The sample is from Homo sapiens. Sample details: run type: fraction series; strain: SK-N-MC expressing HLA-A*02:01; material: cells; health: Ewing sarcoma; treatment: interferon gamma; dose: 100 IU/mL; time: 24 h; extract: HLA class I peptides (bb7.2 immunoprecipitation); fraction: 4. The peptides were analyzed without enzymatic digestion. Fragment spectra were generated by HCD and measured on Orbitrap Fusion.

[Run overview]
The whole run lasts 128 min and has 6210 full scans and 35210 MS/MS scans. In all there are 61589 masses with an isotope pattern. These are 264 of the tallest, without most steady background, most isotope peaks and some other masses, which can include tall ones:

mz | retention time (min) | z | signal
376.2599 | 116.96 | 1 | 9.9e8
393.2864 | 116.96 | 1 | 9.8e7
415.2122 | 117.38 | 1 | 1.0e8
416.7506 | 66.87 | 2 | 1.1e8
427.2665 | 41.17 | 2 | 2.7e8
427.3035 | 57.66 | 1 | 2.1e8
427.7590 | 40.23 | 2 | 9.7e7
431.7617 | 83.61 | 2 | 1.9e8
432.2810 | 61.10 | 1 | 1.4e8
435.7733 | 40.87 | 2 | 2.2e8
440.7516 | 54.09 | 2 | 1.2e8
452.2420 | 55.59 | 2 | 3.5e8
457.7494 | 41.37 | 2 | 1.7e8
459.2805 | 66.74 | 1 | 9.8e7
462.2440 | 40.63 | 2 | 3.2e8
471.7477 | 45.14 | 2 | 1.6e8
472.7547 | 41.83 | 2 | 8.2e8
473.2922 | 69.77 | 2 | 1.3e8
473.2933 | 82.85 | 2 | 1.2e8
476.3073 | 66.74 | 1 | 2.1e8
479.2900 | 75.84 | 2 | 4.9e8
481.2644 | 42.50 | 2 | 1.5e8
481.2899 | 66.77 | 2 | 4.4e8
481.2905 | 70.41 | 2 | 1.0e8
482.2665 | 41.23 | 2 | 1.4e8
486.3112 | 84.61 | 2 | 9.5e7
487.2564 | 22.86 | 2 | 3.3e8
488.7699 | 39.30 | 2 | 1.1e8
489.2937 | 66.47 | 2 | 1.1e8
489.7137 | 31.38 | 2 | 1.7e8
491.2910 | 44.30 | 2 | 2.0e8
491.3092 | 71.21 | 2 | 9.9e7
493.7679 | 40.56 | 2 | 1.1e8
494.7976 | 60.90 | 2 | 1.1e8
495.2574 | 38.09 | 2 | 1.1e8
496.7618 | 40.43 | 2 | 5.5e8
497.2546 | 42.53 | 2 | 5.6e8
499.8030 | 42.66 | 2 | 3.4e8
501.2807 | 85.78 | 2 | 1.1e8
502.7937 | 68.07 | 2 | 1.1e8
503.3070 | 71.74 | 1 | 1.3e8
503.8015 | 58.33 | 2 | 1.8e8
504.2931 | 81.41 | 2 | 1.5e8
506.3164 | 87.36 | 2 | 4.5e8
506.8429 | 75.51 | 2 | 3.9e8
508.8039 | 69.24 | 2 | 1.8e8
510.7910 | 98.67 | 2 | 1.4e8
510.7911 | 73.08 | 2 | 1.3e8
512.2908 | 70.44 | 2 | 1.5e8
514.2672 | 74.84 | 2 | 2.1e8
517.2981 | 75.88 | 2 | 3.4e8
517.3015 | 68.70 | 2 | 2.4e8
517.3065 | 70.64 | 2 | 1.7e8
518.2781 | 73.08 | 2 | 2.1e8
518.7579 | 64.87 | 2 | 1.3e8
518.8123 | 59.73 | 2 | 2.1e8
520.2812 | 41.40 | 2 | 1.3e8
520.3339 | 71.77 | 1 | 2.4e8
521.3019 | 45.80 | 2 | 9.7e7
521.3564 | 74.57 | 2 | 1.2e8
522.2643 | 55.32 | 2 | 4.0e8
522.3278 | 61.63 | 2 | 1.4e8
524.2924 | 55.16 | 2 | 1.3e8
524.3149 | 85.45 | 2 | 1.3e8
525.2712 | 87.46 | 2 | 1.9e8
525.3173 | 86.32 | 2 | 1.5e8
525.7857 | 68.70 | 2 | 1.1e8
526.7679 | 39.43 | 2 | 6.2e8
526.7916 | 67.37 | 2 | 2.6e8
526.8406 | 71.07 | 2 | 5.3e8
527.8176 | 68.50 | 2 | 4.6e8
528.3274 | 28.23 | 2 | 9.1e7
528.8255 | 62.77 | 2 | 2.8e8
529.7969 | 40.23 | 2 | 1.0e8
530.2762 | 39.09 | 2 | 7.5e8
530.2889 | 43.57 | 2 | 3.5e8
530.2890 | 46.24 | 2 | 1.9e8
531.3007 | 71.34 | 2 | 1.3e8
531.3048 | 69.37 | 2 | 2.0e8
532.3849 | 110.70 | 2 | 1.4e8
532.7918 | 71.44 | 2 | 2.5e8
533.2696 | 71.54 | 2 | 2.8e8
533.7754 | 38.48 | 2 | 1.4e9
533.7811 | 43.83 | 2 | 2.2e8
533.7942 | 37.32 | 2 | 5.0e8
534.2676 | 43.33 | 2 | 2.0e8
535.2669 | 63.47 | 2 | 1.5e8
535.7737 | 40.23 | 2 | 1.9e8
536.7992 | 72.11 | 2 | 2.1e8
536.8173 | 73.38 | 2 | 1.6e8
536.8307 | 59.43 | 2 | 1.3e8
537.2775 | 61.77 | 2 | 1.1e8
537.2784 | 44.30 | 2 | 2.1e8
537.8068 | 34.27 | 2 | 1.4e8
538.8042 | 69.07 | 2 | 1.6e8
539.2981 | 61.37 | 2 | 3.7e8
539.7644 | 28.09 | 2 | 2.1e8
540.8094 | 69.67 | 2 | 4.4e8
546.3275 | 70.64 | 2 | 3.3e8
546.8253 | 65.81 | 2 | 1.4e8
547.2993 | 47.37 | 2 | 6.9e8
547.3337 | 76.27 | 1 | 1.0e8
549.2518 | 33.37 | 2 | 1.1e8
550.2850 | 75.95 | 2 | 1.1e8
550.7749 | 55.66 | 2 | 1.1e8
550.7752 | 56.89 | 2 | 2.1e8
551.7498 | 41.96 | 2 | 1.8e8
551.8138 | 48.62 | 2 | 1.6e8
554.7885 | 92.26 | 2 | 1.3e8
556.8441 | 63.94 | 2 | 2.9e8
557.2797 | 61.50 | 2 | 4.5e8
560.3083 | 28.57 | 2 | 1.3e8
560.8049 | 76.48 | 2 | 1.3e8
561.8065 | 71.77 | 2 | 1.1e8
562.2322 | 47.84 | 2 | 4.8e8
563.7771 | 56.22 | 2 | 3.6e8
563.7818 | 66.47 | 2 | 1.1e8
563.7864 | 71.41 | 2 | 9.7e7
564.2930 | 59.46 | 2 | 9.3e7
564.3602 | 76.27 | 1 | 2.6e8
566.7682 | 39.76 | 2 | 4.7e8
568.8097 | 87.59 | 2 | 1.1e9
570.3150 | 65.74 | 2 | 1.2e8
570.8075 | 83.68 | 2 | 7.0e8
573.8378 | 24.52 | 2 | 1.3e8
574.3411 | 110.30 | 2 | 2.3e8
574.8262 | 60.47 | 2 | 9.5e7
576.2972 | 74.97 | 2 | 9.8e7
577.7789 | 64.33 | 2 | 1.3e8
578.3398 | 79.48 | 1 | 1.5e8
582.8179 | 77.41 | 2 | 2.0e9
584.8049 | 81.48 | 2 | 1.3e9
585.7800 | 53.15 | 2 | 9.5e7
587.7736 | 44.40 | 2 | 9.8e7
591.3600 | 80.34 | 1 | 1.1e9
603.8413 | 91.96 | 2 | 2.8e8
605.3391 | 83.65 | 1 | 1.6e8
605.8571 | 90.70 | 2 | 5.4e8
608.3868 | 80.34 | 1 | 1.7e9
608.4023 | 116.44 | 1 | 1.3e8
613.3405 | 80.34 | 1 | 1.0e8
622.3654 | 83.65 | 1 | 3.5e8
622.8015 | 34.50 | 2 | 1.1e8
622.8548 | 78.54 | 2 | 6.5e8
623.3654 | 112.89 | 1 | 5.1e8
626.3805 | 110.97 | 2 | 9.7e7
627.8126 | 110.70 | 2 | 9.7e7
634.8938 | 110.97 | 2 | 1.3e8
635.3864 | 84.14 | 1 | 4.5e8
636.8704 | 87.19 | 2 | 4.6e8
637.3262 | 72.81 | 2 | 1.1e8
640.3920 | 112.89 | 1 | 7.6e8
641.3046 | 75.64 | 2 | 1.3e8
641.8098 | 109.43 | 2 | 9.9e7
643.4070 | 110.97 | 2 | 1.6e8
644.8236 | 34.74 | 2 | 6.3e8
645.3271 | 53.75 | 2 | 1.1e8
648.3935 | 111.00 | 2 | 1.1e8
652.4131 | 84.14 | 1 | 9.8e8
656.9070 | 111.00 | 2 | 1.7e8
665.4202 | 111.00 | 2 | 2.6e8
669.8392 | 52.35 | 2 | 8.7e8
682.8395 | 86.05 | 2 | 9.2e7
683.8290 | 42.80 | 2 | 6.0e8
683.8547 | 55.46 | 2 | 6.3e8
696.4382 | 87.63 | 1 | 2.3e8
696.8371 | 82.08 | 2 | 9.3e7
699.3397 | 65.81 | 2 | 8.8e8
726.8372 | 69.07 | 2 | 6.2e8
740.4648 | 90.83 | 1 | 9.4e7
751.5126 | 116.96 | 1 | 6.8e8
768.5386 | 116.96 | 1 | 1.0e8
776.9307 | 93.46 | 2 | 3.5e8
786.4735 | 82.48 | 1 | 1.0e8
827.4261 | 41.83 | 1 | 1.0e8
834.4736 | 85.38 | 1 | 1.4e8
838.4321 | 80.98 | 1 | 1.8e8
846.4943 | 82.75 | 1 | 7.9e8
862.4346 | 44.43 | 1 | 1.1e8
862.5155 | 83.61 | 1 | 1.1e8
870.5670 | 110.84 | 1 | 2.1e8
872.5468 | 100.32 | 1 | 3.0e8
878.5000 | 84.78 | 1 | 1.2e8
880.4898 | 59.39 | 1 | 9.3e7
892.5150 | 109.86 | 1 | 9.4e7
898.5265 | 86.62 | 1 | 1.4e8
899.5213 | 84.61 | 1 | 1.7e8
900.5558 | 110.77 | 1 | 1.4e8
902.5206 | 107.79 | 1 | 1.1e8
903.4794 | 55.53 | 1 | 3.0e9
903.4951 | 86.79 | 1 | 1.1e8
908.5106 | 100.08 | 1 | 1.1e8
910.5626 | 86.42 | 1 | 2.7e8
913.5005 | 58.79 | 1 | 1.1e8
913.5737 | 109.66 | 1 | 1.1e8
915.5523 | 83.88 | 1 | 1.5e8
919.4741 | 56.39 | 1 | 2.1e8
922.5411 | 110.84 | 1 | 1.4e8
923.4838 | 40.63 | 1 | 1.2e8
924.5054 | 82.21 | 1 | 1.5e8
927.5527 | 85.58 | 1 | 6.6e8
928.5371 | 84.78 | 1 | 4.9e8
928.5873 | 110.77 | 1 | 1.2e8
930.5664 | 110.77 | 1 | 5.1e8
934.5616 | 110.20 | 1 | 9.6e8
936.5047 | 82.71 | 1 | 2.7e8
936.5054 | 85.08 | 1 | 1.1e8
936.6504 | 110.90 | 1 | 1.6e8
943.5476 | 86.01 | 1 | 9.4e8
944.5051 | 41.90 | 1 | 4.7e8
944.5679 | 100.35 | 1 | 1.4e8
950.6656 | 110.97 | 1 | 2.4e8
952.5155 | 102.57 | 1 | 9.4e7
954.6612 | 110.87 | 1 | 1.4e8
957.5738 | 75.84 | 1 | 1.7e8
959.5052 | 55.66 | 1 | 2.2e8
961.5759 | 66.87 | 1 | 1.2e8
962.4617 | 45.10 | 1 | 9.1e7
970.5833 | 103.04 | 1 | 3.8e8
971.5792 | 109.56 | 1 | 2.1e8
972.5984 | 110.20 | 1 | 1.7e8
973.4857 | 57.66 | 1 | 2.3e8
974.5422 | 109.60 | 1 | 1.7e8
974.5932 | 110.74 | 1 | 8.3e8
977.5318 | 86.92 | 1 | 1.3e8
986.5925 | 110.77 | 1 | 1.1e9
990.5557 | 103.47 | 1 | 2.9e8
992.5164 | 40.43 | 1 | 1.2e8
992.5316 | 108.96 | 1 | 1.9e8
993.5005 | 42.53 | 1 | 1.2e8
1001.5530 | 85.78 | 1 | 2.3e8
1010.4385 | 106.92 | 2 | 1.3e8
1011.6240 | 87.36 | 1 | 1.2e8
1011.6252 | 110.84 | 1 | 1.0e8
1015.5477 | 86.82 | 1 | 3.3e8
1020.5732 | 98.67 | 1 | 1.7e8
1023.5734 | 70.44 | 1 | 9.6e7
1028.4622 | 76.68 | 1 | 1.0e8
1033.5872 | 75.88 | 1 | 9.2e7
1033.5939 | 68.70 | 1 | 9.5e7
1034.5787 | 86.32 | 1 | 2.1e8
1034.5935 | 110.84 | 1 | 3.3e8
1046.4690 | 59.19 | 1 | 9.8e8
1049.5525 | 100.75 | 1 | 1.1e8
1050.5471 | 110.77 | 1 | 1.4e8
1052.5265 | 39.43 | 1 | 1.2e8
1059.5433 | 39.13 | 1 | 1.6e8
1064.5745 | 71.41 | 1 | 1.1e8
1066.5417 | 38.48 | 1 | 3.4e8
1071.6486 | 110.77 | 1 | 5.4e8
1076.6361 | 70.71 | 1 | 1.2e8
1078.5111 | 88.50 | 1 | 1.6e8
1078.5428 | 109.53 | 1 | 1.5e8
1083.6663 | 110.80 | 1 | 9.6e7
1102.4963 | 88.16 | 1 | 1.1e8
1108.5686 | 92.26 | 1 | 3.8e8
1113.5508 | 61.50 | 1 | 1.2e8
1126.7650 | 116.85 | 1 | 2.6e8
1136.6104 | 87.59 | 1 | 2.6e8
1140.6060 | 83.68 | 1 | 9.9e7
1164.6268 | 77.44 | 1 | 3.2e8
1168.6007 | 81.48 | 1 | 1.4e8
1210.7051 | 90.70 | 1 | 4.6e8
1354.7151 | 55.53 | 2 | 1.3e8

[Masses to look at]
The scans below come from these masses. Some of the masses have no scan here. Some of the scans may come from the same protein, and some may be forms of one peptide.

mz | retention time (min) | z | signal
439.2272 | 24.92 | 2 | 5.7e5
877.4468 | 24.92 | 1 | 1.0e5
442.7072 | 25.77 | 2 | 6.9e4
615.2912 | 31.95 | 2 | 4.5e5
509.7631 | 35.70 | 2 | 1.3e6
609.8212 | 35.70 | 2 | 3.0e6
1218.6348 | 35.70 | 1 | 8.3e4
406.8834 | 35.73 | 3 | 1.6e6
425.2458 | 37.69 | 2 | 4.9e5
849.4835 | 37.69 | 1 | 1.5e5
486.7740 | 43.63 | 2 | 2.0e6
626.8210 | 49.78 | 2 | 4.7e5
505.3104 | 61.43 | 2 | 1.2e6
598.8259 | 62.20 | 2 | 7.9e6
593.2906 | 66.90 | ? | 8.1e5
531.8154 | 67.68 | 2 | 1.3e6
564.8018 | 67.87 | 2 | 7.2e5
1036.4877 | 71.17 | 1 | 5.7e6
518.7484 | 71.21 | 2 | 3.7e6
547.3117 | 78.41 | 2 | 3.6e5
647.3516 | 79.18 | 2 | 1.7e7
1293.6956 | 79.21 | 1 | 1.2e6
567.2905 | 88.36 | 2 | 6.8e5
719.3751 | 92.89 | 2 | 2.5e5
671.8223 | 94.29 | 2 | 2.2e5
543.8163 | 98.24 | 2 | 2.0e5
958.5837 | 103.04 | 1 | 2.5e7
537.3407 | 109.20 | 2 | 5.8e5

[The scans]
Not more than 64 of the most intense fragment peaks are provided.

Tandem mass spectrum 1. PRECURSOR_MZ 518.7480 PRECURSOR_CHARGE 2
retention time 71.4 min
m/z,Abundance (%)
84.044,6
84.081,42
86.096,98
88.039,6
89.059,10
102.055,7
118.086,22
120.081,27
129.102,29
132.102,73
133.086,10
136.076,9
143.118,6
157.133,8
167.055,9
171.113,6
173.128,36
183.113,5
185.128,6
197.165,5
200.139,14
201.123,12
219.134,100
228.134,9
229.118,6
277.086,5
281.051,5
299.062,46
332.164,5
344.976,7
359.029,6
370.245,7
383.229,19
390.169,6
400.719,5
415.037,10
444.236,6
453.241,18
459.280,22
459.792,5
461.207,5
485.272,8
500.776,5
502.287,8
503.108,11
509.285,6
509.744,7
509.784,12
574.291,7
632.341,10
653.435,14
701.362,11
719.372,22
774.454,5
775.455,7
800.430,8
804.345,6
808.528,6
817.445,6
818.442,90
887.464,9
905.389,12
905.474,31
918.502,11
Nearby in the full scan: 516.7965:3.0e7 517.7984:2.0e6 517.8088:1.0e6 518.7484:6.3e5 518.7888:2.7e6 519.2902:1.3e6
Best match: AIM[+15.9949]ELDDTL
Reliability: high
Fragment ions:
ion	m/z
imm E-H2O	84.044
imm L/I	86.096
imm D	88.039
imm E	102.055
y1	132.102
a2	157.133
b2	185.128
b3	332.164
int IM[+15.9949]E	390.169
b4	461.207
p-H2O(2+)	509.744
b5	574.291
b7	804.345
b8	905.389
Likely co-fragmented peptide: KQLDFSVSI (2+), giving y2 219.134, b3 370.245, b4 485.272, b5 632.341, b6 719.372, b7 818.442, b8 905.474

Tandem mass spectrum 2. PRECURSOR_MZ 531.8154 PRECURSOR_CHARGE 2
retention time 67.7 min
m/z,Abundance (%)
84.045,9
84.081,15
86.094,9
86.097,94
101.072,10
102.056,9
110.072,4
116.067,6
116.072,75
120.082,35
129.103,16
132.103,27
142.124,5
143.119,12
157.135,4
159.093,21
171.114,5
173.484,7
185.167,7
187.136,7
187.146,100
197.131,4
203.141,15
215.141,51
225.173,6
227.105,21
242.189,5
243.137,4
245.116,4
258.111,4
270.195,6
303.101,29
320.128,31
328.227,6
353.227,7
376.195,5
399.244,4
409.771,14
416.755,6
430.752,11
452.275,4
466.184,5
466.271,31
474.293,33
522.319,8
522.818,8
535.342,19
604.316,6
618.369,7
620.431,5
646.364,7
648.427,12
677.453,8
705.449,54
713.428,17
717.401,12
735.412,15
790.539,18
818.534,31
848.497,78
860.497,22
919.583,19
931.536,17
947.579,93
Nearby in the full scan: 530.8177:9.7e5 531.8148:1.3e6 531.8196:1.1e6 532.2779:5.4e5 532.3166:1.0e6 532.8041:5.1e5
Best match: TIIKEQFAL
Reliability: high
Fragment ions:
ion	m/z
imm E-H2O	84.045
imm K-NH3	84.081
imm L/I	86.097
imm Q	101.072
imm E	102.056
imm F	120.082
y1	132.103
a2	187.146
b2-H2O	197.131
y2	203.141
b2	215.141
int IK	242.189
int EQ	258.111
b3	328.227
b7(2+)	430.752
b8(2+)	466.271
p-H2O(2+)	522.818
b6	713.428
y6-H2O	717.401
y6	735.412
y7	848.497
b7	860.497
b8	931.536

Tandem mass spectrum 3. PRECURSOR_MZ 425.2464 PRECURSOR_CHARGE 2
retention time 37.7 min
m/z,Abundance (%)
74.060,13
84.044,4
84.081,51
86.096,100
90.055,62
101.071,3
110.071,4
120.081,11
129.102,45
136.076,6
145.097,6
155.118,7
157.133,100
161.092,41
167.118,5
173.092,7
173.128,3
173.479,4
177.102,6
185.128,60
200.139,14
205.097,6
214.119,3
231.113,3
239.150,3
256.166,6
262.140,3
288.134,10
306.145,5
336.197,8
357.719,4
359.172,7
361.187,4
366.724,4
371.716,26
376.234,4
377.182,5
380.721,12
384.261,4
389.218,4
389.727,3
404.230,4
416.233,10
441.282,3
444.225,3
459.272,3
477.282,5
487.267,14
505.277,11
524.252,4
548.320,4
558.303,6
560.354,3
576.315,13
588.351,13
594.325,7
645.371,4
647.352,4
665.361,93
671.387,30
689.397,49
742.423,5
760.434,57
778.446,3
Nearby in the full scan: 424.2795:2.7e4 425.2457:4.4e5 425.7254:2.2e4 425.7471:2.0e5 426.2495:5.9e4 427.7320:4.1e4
Best match: ALAKGFTAA
Reliability: high
Fragment ions:
ion	m/z
imm T	74.060
imm K-NH3	84.081
imm L/I	86.096
y1	90.055
imm F	120.081
int TA-CO	145.097
a2	157.133
y2	161.092
b2-H2O	167.118
int TA	173.092
int GF-CO	177.102
b2	185.128
int AK	200.139
int GF	205.097
b3	256.166
y3	262.140
int GFT-H2O	288.134
int GFT	306.145
b7-H2O(2+)	336.197
b8-H2O(2+)	371.716
int GFTA	377.182
b8(2+)	380.721
b4	384.261
y8(2+)	389.727
int AKGF	404.230
b5	441.282
a6	560.354
y6-H2O	576.315
b6	588.351
y6	594.325
y7-H2O	647.352
y7	665.361
b7-H2O	671.387
b7	689.397
b8-H2O	742.423
b8	760.434
y8	778.446

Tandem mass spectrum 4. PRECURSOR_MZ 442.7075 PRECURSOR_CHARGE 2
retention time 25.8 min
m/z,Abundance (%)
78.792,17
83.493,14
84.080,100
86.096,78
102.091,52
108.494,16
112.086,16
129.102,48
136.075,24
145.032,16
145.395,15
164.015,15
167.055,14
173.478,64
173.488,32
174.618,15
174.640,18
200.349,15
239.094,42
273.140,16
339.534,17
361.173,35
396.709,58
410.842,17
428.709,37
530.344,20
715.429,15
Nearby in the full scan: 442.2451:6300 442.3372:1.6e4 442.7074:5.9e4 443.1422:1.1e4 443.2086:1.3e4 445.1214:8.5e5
Best match: no peptide assigned

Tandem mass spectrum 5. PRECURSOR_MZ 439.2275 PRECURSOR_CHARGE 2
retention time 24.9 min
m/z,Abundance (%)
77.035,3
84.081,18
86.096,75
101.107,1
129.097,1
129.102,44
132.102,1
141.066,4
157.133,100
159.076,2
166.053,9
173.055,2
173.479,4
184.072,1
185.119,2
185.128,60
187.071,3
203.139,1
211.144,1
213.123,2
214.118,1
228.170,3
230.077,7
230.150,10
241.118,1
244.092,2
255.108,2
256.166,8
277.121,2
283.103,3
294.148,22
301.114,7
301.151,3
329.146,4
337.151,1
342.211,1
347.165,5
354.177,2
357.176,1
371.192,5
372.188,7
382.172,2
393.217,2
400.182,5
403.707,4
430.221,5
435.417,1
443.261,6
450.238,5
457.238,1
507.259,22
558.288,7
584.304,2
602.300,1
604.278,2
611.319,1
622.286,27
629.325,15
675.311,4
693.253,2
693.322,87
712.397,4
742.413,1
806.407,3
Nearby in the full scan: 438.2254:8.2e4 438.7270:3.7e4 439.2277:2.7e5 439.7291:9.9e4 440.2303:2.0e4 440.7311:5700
Best match: ALADGGVKM[+15.9949]
Reliability: high
Fragment ions:
ion	m/z
imm K-NH3	84.081
imm L/I	86.096
imm K	101.107
a2	157.133
int AD-CO	159.076
y1	166.053
int DG	173.055
b2	185.128
int AD	187.071
int GGV	214.118
a3	228.170
int DGG	230.077
y2-CH4SO	230.150
int ADG	244.092
b3	256.166
y2-NH3	277.121
y2	294.148
int ADGG	301.114
int DGGV	329.146
int GGVK	342.211
y7(2+)	347.165
int LADG	357.176
b4	371.192
y3	393.217
y8(2+)	403.707
p-H2O(2+)	430.221
y5-CH4SO	443.261
y4	450.238
y5	507.259
y6-CH4SO	558.288
b7	584.304
y6-H2O	604.278
y6	622.286
y7-CH4SO	629.325
y7-H2O	675.311
y7	693.322
b8	712.397
y8-CH4SO	742.413
y8	806.407

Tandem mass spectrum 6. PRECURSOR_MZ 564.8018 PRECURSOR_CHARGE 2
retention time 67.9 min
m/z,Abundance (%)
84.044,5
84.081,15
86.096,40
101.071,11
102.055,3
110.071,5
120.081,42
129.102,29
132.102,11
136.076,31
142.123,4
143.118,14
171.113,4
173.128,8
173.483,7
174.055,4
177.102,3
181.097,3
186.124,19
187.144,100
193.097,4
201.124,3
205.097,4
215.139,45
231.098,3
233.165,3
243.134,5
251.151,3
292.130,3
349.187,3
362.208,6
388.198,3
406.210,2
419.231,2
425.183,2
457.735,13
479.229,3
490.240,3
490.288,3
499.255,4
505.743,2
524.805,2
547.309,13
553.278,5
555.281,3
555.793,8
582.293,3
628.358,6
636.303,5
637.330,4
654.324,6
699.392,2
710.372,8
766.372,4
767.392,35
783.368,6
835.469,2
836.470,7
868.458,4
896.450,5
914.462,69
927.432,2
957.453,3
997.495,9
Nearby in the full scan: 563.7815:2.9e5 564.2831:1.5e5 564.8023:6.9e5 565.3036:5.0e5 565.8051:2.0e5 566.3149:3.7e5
Best match: TLFGYGKTEL
Reliability: high
Fragment ions:
ion	m/z
imm E-H2O	84.044
imm K-NH3	84.081
imm L/I	86.096
imm E	102.055
imm F	120.081
y1	132.102
imm Y	136.076
int FG-CO	177.102
int GK	186.124
a2	187.144
int FG	205.097
b2	215.139
int TE	231.098
y2-H2O	243.134
int YGK	349.187
b3	362.208
int GYGK	406.210
b4	419.231
int FGYG	425.183
y8(2+)	457.735
y4	490.288
b9(2+)	499.255
y5	547.309
p-H2O(2+)	555.793
b5	582.293
y6	710.372
y7	767.392
b8	868.458
y8-H2O	896.450
y8	914.462
b9	997.495

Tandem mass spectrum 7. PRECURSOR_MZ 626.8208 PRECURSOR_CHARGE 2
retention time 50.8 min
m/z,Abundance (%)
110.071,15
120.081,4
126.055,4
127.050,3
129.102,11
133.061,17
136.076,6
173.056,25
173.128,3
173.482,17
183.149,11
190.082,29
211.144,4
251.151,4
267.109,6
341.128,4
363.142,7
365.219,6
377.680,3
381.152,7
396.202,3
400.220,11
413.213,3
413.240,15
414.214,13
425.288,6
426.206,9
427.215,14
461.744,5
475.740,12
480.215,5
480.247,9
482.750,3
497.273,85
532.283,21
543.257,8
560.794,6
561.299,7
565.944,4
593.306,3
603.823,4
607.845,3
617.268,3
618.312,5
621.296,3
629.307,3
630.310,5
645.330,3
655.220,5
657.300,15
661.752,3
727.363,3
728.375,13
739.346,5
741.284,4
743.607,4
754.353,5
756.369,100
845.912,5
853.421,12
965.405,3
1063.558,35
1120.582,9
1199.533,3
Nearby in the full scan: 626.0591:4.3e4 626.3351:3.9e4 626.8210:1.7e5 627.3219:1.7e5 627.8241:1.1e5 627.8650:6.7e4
Best match: YLHENVPPIGN
Reliability: high
Fragment ions:
ion	m/z
imm H	110.071
y1	133.061
imm Y	136.076
y2-NH3	173.056
int PI-CO	183.149
y2	190.082
int PI	211.144
int LH	251.151
int HE	267.109
int HEN-H2O	363.142
int PPIG	365.219
int HEN	381.152
b3-H2O	396.202
y4	400.220
b3	414.214
b7(2+)	427.215
b8(2+)	475.740
y5-NH3	480.247
y5	497.273
b9(2+)	532.283
b4	543.257
b10(2+)	560.794
b10(2+) 13C	561.299
p-NH3(2+)	618.312
a5	629.307
b5	657.300
a6	728.375
b6-NH3	739.346
b6	756.369
b7	853.421
b9	1063.558
b10	1120.582

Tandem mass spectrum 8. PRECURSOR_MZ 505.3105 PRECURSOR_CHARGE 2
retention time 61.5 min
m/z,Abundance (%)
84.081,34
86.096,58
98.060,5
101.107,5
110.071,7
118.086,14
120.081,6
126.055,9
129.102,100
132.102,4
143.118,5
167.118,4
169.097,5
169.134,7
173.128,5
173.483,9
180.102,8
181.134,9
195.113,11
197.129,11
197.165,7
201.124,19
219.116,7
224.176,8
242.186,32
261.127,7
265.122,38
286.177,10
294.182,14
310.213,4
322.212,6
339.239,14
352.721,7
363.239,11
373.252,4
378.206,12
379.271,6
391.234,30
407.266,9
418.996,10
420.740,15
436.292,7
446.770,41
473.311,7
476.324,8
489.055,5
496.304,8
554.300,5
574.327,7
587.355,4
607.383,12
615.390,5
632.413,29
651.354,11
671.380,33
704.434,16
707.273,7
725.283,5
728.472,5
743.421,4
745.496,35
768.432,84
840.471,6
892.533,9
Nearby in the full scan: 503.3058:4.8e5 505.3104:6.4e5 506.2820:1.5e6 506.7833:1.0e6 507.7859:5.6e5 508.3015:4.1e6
Best match: KIPPPVIM[+15.9949]V
Reliability: high
Fragment ions:
ion	m/z
imm K-NH3	84.081
imm L/I	86.096
a1	101.107
y1	118.086
int PP-CO	167.118
int PV-CO	169.134
int PP	195.113
int PV	197.129
y2-CH4SO	201.124
b2-H2O	224.176
b2	242.186
int IM[+15.9949]	261.127
y2	265.122
int PPV	294.182
int PVI	310.213
b3-NH3	322.212
b3	339.239
b7(2+)	373.252
y3	378.206
int PPPV	391.234
int PPVI	407.266
b4	436.292
b8(2+)	446.770
p-CH4SO(2+)	473.311
p-H2O(2+)	496.304
int PPVIM[+15.9949]	554.300
y5	574.327
y6-CH4SO	607.383
b6-NH3	615.390
b6	632.413
int PPPVIM[+15.9949]	651.354
y6	671.380
y7-CH4SO	704.434
b7-NH3	728.472
b7	745.496
y7	768.432
b8	892.533

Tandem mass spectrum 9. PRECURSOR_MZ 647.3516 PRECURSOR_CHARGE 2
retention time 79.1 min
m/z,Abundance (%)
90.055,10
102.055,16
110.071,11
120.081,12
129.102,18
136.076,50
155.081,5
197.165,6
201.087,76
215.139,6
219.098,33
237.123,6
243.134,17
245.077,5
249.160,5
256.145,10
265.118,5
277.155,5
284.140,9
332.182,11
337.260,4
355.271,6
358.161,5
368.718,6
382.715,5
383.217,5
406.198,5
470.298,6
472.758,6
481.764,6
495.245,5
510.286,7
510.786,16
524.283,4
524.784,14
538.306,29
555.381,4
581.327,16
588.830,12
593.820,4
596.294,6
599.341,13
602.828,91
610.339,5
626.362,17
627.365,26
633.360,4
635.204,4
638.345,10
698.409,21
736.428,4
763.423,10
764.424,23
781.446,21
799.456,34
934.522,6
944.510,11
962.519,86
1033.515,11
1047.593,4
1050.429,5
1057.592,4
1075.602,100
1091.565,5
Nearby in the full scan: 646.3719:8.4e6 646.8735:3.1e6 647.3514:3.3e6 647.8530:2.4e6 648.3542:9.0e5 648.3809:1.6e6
Best match: KLLDEVTYLEA
Reliability: high
Fragment ions:
ion	m/z
y1	90.055
imm E	102.055
imm Y	136.076
y2-H2O	201.087
int LE-CO	215.139
y2	219.098
int TY-CO	237.123
int LE	243.134
int DE	245.077
int YL-CO	249.160
int TY	265.118
int YL	277.155
y3	332.182
b3-H2O	337.260
b3	355.271
int LDE	358.161
int YLE	406.198
b4	470.298
b8-H2O(2+)	472.758
b8(2+)	481.764
y4	495.245
b9(2+)	538.306
b5-H2O	581.327
b10-H2O(2+)	593.820
y5	596.294
b5	599.341
b10(2+)	602.828
p-H2O(2+)	638.345
b6	698.409
b7-H2O	781.446
b7	799.456
a8	934.522
b8-H2O	944.510
b8	962.519
b9-H2O	1057.592
b9	1075.602

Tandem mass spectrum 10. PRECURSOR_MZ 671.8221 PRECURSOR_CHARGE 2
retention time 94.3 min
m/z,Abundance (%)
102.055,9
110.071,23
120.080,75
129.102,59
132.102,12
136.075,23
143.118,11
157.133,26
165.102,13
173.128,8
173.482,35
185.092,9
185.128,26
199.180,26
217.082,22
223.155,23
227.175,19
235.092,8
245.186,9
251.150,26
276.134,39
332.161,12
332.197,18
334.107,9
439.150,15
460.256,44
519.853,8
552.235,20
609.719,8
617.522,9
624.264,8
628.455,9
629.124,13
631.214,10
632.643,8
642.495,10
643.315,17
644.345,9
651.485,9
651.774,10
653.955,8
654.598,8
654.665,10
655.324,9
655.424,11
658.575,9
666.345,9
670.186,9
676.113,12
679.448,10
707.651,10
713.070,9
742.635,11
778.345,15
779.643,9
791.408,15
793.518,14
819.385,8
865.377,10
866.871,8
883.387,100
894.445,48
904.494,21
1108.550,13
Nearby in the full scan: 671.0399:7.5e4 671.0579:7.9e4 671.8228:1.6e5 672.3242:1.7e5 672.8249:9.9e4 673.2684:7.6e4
Best match: ALFQPSFLGM[+15.9949]ES
Reliability: high
Fragment ions:
ion	m/z
imm E	102.055
imm F	120.080
a2	157.133
b2	185.128
y2-H2O	217.082
y2	235.092
int PSF	332.161
b3	332.197
int GM[+15.9949]E	334.107
y4	439.150
b4	460.256
y5	552.235
b6	644.345
b7	791.408
y8-CH4SO	819.385
y8-H2O	865.377
y8	883.387
b8	904.494
b10	1108.550

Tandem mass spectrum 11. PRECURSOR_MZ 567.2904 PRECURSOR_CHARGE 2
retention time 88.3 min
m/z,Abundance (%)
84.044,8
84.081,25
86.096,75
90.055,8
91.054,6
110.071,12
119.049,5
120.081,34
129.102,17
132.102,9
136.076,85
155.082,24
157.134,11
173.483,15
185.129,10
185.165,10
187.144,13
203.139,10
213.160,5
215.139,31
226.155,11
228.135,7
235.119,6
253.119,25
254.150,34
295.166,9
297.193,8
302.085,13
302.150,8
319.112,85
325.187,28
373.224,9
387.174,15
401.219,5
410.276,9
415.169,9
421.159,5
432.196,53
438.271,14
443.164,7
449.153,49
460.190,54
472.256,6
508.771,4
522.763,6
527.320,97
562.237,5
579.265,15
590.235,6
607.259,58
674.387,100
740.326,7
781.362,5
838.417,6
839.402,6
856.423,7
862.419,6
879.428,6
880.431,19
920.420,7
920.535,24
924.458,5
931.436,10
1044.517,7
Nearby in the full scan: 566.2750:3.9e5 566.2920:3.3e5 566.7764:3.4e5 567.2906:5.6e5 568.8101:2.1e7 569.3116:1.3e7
Best match: no peptide assigned

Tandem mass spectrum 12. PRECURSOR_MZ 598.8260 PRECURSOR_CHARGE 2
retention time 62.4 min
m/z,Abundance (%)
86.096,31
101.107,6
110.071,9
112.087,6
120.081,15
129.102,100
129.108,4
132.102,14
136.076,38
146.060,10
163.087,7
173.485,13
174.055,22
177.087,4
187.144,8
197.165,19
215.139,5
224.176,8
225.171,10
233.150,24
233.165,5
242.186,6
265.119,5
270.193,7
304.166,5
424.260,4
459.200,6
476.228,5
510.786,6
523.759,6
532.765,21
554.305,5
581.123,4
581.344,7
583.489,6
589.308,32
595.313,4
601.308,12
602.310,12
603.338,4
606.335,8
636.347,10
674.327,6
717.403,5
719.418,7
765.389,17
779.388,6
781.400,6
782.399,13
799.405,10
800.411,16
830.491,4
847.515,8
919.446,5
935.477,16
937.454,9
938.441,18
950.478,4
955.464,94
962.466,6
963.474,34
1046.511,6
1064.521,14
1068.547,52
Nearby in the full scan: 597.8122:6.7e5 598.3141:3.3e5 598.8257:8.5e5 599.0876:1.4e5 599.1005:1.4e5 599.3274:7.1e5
Best match: none found

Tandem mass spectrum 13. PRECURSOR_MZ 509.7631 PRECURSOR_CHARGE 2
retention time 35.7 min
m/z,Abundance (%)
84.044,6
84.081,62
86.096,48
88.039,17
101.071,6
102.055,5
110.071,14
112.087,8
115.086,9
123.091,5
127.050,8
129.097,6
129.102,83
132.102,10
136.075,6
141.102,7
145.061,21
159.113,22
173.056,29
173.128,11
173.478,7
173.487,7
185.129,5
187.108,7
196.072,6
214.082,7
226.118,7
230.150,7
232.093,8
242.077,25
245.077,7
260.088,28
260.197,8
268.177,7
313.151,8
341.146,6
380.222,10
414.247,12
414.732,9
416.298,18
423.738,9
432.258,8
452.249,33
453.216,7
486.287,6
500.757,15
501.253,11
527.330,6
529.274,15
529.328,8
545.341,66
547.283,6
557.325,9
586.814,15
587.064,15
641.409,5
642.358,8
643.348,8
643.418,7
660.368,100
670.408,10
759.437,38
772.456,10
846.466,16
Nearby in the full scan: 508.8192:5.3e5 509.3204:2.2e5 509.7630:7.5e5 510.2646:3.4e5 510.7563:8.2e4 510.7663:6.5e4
Best match: DGSVDERKL
Reliability: high
Fragment ions:
ion	m/z
imm E-H2O	84.044
imm K-NH3	84.081
imm L/I	86.096
a1	88.039
imm E	102.055
imm R-NH3	112.087
y1	132.102
a2	145.061
int SV-CO	159.113
b2	173.056
int SV	187.108
a3	232.093
b3-H2O	242.077
int DE	245.077
b3	260.088
y2	260.197
b4-H2O	341.146
y6(2+)	380.222
int ERK	414.247
y7-H2O(2+)	414.732
y3	416.298
y7(2+)	423.738
y8(2+)	452.249
p-H2O(2+)	500.757
p-NH3(2+)	501.253
y4-H2O	527.330
int DERK	529.274
y4	545.341
y5-H2O	642.358
y5-NH3	643.348
y5	660.368
y6	759.437
y7	846.466

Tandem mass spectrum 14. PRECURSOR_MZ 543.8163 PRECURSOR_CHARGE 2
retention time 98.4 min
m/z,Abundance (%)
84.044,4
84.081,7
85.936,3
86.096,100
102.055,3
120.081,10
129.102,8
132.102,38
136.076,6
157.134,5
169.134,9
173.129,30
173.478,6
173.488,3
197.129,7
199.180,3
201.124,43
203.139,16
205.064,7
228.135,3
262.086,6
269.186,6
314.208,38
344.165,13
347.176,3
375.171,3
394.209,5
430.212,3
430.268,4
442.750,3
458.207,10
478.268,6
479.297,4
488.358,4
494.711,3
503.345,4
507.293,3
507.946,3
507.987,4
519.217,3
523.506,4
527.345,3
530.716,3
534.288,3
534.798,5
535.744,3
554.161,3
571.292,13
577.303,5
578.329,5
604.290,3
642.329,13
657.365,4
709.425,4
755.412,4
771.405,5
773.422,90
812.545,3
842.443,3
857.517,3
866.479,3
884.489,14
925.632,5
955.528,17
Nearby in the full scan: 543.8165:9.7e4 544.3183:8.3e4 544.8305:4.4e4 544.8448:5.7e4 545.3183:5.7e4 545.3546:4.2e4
Best match: SLIPVM[+15.9949]GGLAL
Reliability: high
Fragment ions:
ion	m/z
imm L/I	86.096
y1	132.102
int PV-CO	169.134
a2	173.129
int PV	197.129
b2	201.124
y2	203.139
int M[+15.9949]G	205.064
int GGL	228.135
int M[+15.9949]GG	262.086
b3	314.208
int PVM[+15.9949]	344.165
int M[+15.9949]GGL	375.171
y5	430.268
int PVM[+15.9949]GG	458.207
int PVM[+15.9949]GGL	571.292
y6	577.303
b6	657.365
y8-CH4SO	709.425
b8	771.405
y8	773.422
b9-H2O	866.479
b9	884.489
b10	955.528

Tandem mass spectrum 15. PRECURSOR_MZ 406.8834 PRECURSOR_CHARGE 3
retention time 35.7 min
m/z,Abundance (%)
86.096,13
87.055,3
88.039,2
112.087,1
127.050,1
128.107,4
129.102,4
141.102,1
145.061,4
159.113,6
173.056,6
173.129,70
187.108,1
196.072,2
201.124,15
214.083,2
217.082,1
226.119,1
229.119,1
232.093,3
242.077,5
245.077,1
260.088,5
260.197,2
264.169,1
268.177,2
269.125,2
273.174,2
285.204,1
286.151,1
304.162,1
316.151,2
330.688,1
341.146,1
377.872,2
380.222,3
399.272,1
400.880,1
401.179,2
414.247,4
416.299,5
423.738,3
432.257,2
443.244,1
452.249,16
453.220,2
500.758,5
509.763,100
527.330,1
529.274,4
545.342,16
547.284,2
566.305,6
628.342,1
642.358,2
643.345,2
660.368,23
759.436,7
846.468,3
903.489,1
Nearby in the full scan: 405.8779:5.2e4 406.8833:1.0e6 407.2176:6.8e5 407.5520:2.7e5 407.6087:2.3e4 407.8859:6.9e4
Compared with scan 13, this peptide measures about 200.12 Da heavier. The peaks in common include scan 13's y3, y4, y5, y6, y6(2+), y7, y7(2+) and y8(2+).
Best match: SLDGSVDERKL
Reliability: high
Fragment ions:
ion	m/z
imm L/I	86.096
imm D	88.039
imm R-NH3	112.087
int GS-H2O	127.050
int GS	145.061
int SV-CO	159.113
int DG	173.056
a2	173.129
int SV	187.108
b2	201.124
int DE-CO	217.082
int LD	229.119
int DGS-H2O	242.077
int DE	245.077
int DGS	260.088
y2	260.197
y4-H2O(2+)	264.169
y4(2+)	273.174
int RK	285.204
int ER	286.151
b3	316.151
y5(2+)	330.688
y10(3+)	377.872
y6(2+)	380.222
y3-NH3	399.272
p-H2O(3+)	400.880
int DER	401.179
int ERK	414.247
y3	416.299
y7(2+)	423.738
y8-H2O(2+)	443.244
y8(2+)	452.249
y9-H2O(2+)	500.758
y9(2+)	509.763
y4-H2O	527.330
int DERK	529.274
y4	545.342
y10(2+)	566.305
y5-H2O	642.358
y5-NH3	643.345
y5	660.368
y6	759.436
y7	846.468
y8	903.489

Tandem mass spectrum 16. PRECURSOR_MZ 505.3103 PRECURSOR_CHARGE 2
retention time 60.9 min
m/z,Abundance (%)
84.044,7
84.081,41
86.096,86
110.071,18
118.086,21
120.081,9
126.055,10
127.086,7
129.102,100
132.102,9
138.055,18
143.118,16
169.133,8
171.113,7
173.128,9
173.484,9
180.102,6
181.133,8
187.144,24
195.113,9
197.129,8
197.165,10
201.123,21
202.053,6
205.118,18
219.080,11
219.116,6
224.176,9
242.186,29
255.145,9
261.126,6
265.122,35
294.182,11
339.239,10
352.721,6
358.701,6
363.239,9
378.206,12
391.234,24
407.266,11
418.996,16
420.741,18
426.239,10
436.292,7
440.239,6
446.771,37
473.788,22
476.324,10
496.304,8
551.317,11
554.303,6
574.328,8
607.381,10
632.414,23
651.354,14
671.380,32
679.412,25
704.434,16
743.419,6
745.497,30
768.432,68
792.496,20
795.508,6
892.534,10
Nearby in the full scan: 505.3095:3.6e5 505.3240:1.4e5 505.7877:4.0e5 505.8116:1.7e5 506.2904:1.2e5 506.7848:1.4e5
The same precursor as scan 8. Recurring here: that scan's b8, b8(2+), y1, y2, y3, y5, y6 and y7.
Best match: KIPPPVIM[+15.9949]V
Reliability: high
Fragment ions:
ion	m/z
imm K-NH3	84.081
imm L/I	86.096
y1	118.086
y2-CH4SO	201.123
b2-H2O	224.176
b2	242.186
y2	265.122
int PPV	294.182
b3	339.239
y3	378.206
int PPPV	391.234
int PPVI	407.266
b4	436.292
b8(2+)	446.771
p-H2O(2+)	496.304
int PPVIM[+15.9949]	554.303
y5	574.328
y6-CH4SO	607.381
b6	632.414
int PPPVIM[+15.9949]	651.354
y6	671.380
y7-CH4SO	704.434
b7	745.497
y7	768.432
b8	892.534

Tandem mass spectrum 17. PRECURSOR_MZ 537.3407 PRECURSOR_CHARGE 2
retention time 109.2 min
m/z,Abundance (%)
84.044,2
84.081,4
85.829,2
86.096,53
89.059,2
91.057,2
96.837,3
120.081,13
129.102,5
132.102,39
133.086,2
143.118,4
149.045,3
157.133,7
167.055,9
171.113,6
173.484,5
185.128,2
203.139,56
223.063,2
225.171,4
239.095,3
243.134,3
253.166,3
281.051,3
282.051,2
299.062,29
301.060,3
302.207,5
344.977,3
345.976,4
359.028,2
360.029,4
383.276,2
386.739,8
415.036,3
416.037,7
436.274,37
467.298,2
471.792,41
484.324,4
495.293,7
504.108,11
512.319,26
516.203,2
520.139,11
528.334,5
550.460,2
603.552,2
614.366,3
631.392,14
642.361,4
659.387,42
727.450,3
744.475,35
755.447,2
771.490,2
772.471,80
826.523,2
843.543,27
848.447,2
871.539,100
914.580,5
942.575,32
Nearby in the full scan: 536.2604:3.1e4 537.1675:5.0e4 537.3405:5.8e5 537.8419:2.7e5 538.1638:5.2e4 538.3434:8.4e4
Best match: RLLEFLVAL
Reliability: high
Fragment ions:
ion	m/z
imm E-H2O	84.044
imm L/I	86.096
imm F	120.081
y1	132.102
int VA-CO	143.118
int VA	171.113
y2-H2O	185.128
y2	203.139
int LE	243.134
b2-NH3	253.166
y3	302.207
b3	383.276
b6(2+)	386.739
b7(2+)	436.274
b8(2+)	471.792
a4	484.324
b4-NH3	495.293
b4	512.319
p-H2O(2+)	528.334
a5	631.392
b5-NH3	642.361
b5	659.387
a6	744.475
b6-NH3	755.447
b6	772.471
a7	843.543
b7	871.539
a8	914.580
b8	942.575

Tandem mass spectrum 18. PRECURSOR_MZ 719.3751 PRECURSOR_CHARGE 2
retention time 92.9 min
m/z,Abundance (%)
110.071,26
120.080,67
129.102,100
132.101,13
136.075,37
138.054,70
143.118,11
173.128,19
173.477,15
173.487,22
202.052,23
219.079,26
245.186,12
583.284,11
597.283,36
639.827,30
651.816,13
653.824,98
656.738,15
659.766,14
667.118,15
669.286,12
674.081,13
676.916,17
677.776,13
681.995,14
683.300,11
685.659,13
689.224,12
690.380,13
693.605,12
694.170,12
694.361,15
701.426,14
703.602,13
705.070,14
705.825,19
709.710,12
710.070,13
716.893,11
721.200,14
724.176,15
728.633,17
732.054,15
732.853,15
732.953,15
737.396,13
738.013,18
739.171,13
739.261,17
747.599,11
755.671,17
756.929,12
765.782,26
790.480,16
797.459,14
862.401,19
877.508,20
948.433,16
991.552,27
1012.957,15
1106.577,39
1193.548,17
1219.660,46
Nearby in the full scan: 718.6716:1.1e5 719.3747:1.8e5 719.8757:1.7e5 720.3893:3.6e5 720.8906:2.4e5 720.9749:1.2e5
Best match: AM[+15.9949]LDNSFERLLL
Reliability: high
Fragment ions:
ion	m/z
imm F	120.080
y1	132.101
b2	219.079
y2	245.186
b10(2+)	597.283
b11(2+)	653.824
y6	790.480
y7	877.508
y8	991.552
y9	1106.577
b10	1193.548
y10	1219.660

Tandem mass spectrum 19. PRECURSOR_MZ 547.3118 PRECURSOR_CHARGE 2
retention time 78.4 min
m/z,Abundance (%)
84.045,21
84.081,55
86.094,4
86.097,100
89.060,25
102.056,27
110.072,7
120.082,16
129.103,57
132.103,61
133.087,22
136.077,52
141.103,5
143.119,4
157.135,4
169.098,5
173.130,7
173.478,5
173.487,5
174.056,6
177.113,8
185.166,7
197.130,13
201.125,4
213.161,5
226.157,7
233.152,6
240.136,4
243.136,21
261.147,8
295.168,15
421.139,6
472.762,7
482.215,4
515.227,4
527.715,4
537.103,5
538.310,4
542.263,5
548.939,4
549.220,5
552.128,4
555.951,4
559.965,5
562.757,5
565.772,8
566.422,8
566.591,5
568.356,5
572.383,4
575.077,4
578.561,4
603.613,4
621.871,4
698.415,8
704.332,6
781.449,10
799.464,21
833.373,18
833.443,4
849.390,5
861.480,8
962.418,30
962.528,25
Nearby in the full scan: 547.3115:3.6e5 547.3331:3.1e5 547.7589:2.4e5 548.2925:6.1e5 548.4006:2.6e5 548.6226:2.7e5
Against scan 9, the neutral mass is about 200.08 Da lighter. Shared peaks include scan 9's b6, b7 and b8. Shifted by that mass: scan 9's y3 to 132.103 (y1 here), y4 to 295.168 (y2 here).
Best match: KLLDEVTYL
Reliability: fairly high
Fragment ions:
ion	m/z
imm E-H2O	84.045
imm K-NH3	84.081
imm L/I	86.097
imm E	102.056
y1	132.103
imm Y	136.077
y2	295.168
b8-H2O(2+)	472.762
p-H2O(2+)	538.310
b6	698.415
b7-H2O	781.449
b7	799.464
b8	962.528

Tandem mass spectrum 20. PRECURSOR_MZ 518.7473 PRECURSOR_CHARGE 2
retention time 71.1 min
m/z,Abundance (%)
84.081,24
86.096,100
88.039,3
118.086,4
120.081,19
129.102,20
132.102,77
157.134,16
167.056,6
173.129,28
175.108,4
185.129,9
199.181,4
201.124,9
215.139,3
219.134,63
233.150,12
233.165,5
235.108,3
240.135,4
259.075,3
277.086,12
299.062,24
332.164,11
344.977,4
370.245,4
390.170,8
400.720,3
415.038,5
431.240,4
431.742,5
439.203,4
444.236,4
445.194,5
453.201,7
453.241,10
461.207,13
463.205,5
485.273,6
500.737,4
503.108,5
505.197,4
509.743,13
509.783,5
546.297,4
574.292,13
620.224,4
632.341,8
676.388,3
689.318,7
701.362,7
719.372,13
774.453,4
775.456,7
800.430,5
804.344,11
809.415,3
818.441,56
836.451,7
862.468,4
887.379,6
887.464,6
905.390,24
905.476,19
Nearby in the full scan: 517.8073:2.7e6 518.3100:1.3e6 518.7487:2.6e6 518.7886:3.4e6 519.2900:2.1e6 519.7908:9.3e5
The same precursor as scan 1 and at about the same time. The peaks in common include that scan's b2, b3, b4, b5, b7, b8 and y1.
Best match: AIM[+15.9949]ELDDTL
Reliability: high
Fragment ions:
ion	m/z
imm L/I	86.096
imm D	88.039
y1	132.102
a2	157.134
b2	185.129
y2-H2O	215.139
y2	233.150
int M[+15.9949]E-H2O	259.075
int M[+15.9949]E	277.086
b3	332.164
int IM[+15.9949]E	390.170
y4-H2O	445.194
b4	461.207
y4	463.205
int M[+15.9949]ELD	505.197
p-H2O(2+)	509.743
a5	546.297
b5	574.292
b6	689.318
b7	804.344
b8-H2O	887.379
b8	905.390
Likely co-fragmented peptide: KQLDFSVSI (2+), giving y2 219.134, b3 370.245, b4 485.273, b5 632.341, b6 719.372, b7 818.441, b8 905.476

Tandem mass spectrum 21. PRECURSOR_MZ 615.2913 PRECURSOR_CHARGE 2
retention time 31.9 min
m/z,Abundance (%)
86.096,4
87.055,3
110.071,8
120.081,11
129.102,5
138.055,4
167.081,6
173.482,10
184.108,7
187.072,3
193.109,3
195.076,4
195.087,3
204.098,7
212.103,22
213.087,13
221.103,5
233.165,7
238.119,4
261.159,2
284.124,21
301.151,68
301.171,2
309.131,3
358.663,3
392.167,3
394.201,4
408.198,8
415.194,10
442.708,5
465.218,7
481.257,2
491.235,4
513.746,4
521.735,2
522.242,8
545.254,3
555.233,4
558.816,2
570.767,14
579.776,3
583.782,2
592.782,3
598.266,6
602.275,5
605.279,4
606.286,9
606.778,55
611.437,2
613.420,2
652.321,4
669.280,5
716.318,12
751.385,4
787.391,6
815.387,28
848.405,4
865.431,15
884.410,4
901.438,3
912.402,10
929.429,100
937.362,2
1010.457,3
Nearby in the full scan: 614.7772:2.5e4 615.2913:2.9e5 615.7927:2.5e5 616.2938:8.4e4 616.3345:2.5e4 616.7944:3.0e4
Best match: FIM[+15.9949]HGNVNPNA
Reliability: high
Fragment ions:
ion	m/z
imm L/I	86.096
imm N	87.055
imm H	110.071
imm F	120.081
int NP-CO	184.108
y2-NH3	187.072
int HG	195.087
y2	204.098
int NP	212.103
a2	233.165
b2	261.159
y3-NH3	284.124
y3	301.151
int HGN	309.131
b6(2+)	358.663
b3	408.198
y4	415.194
b8(2+)	465.218
b4-CH4SO	481.257
b9(2+)	513.746
b4	545.254
b10(2+)	570.767
b5	602.275
p-H2O(2+)	606.286
p-NH3(2+)	606.778
b6-CH4SO	652.321
b6	716.318
b7-CH4SO	751.385
a7	787.391
b7	815.387
b8-CH4SO	865.431
a8	901.438
b8-NH3	912.402
b8	929.429

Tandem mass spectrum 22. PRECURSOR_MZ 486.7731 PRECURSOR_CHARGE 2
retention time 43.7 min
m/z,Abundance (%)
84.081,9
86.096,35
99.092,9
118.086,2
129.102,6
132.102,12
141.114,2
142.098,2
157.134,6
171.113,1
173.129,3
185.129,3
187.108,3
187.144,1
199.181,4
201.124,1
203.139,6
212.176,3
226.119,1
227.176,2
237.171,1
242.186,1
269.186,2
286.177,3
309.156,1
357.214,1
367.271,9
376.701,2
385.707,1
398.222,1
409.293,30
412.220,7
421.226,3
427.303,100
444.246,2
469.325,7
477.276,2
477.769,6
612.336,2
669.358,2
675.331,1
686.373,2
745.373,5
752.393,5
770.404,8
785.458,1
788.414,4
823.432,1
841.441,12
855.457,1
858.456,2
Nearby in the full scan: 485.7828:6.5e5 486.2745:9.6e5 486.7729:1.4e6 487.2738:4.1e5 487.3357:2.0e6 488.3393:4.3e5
Best match: KLDSPAGTAL
Reliability: high
Fragment ions:
ion	m/z
imm K-NH3	84.081
imm L/I	86.096
y1	132.102
y2-H2O	185.129
y2	203.139
int PAG	226.119
b2	242.186
y3-H2O	286.177
b3	357.214
b8-H2O(2+)	376.701
b8(2+)	385.707
b9-H2O(2+)	412.220
b9(2+)	421.226
b4	444.246
p-H2O(2+)	477.769
b6	612.336
b7	669.358
b8-H2O	752.393
b8	770.404
b9-H2O	823.432
b9	841.441

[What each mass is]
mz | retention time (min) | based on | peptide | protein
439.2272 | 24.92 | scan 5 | ALADGGVKM[+15.9949] | PYCR1 (or a close relative)
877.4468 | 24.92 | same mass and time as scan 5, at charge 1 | ALADGGVKM[+15.9949] | PYCR1 (or a close relative)
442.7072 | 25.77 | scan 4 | no label | -
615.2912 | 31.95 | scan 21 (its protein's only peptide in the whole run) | FIM[+15.9949]HGNVNPNA | SEC31A (rests on one peptide)
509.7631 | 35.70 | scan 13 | DGSVDERKL | SPATC1L
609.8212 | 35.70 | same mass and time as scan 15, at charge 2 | SLDGSVDERKL | SPATC1L
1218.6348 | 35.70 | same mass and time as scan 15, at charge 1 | SLDGSVDERKL | SPATC1L
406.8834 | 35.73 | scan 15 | SLDGSVDERKL | SPATC1L
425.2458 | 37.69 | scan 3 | ALAKGFTAA | PYCR1
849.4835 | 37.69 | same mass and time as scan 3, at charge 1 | ALAKGFTAA | PYCR1
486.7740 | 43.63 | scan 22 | KLDSPAGTAL | PYCR1
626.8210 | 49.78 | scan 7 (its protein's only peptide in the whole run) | YLHENVPPIGN | ANAPC13 (rests on one peptide)
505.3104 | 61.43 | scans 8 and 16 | KIPPPVIM[+15.9949]V | ABCF2
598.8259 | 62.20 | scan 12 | no label | -
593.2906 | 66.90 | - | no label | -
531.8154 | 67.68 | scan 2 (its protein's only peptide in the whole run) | TIIKEQFAL | YEATS2 (rests on one peptide)
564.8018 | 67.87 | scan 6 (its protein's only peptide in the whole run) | TLFGYGKTEL | PASK (rests on one peptide)
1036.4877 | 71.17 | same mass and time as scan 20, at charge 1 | AIM[+15.9949]ELDDTL | PPP2CA (or a close relative)
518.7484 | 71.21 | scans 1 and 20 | AIM[+15.9949]ELDDTL | PPP2CA (or a close relative)
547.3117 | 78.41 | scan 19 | KLLDEVTYL | CYP2J2
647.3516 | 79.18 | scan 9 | KLLDEVTYLEA | CYP2J2
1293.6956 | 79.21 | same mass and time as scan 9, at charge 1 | KLLDEVTYLEA | CYP2J2
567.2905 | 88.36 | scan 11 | no label | -
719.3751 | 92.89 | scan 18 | AM[+15.9949]LDNSFERLLL | R3HDM4
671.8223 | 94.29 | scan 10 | ALFQPSFLGM[+15.9949]ES | ACTG1 (or a close relative)
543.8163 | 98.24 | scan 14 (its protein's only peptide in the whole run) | SLIPVM[+15.9949]GGLAL | SLC35E2B (rests on one peptide)
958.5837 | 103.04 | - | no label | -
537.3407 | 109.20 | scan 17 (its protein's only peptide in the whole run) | RLLEFLVAL | RNF145 (rests on one peptide)

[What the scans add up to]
- Scans 3, 5 and 22: 3 peptides of Pyrroline-5-carboxylate reductase 1, mitochondrial (PYCR1, P32322). These scans cover residues 14-22, 187-195 and 291-300 of its 319 residues. 1 of the peptides could also come from a close relative.
- Scans 9 and 19: 2 peptides of Cytochrome P450 2J2 (CYP2J2, P51589). These scans cover residues 213-223 of its 502 residues.
- Scans 13 and 15: 2 peptides of Speriolin-like protein (SPATC1L, Q9H0A9). These scans cover residues 237-247 of its 340 residues.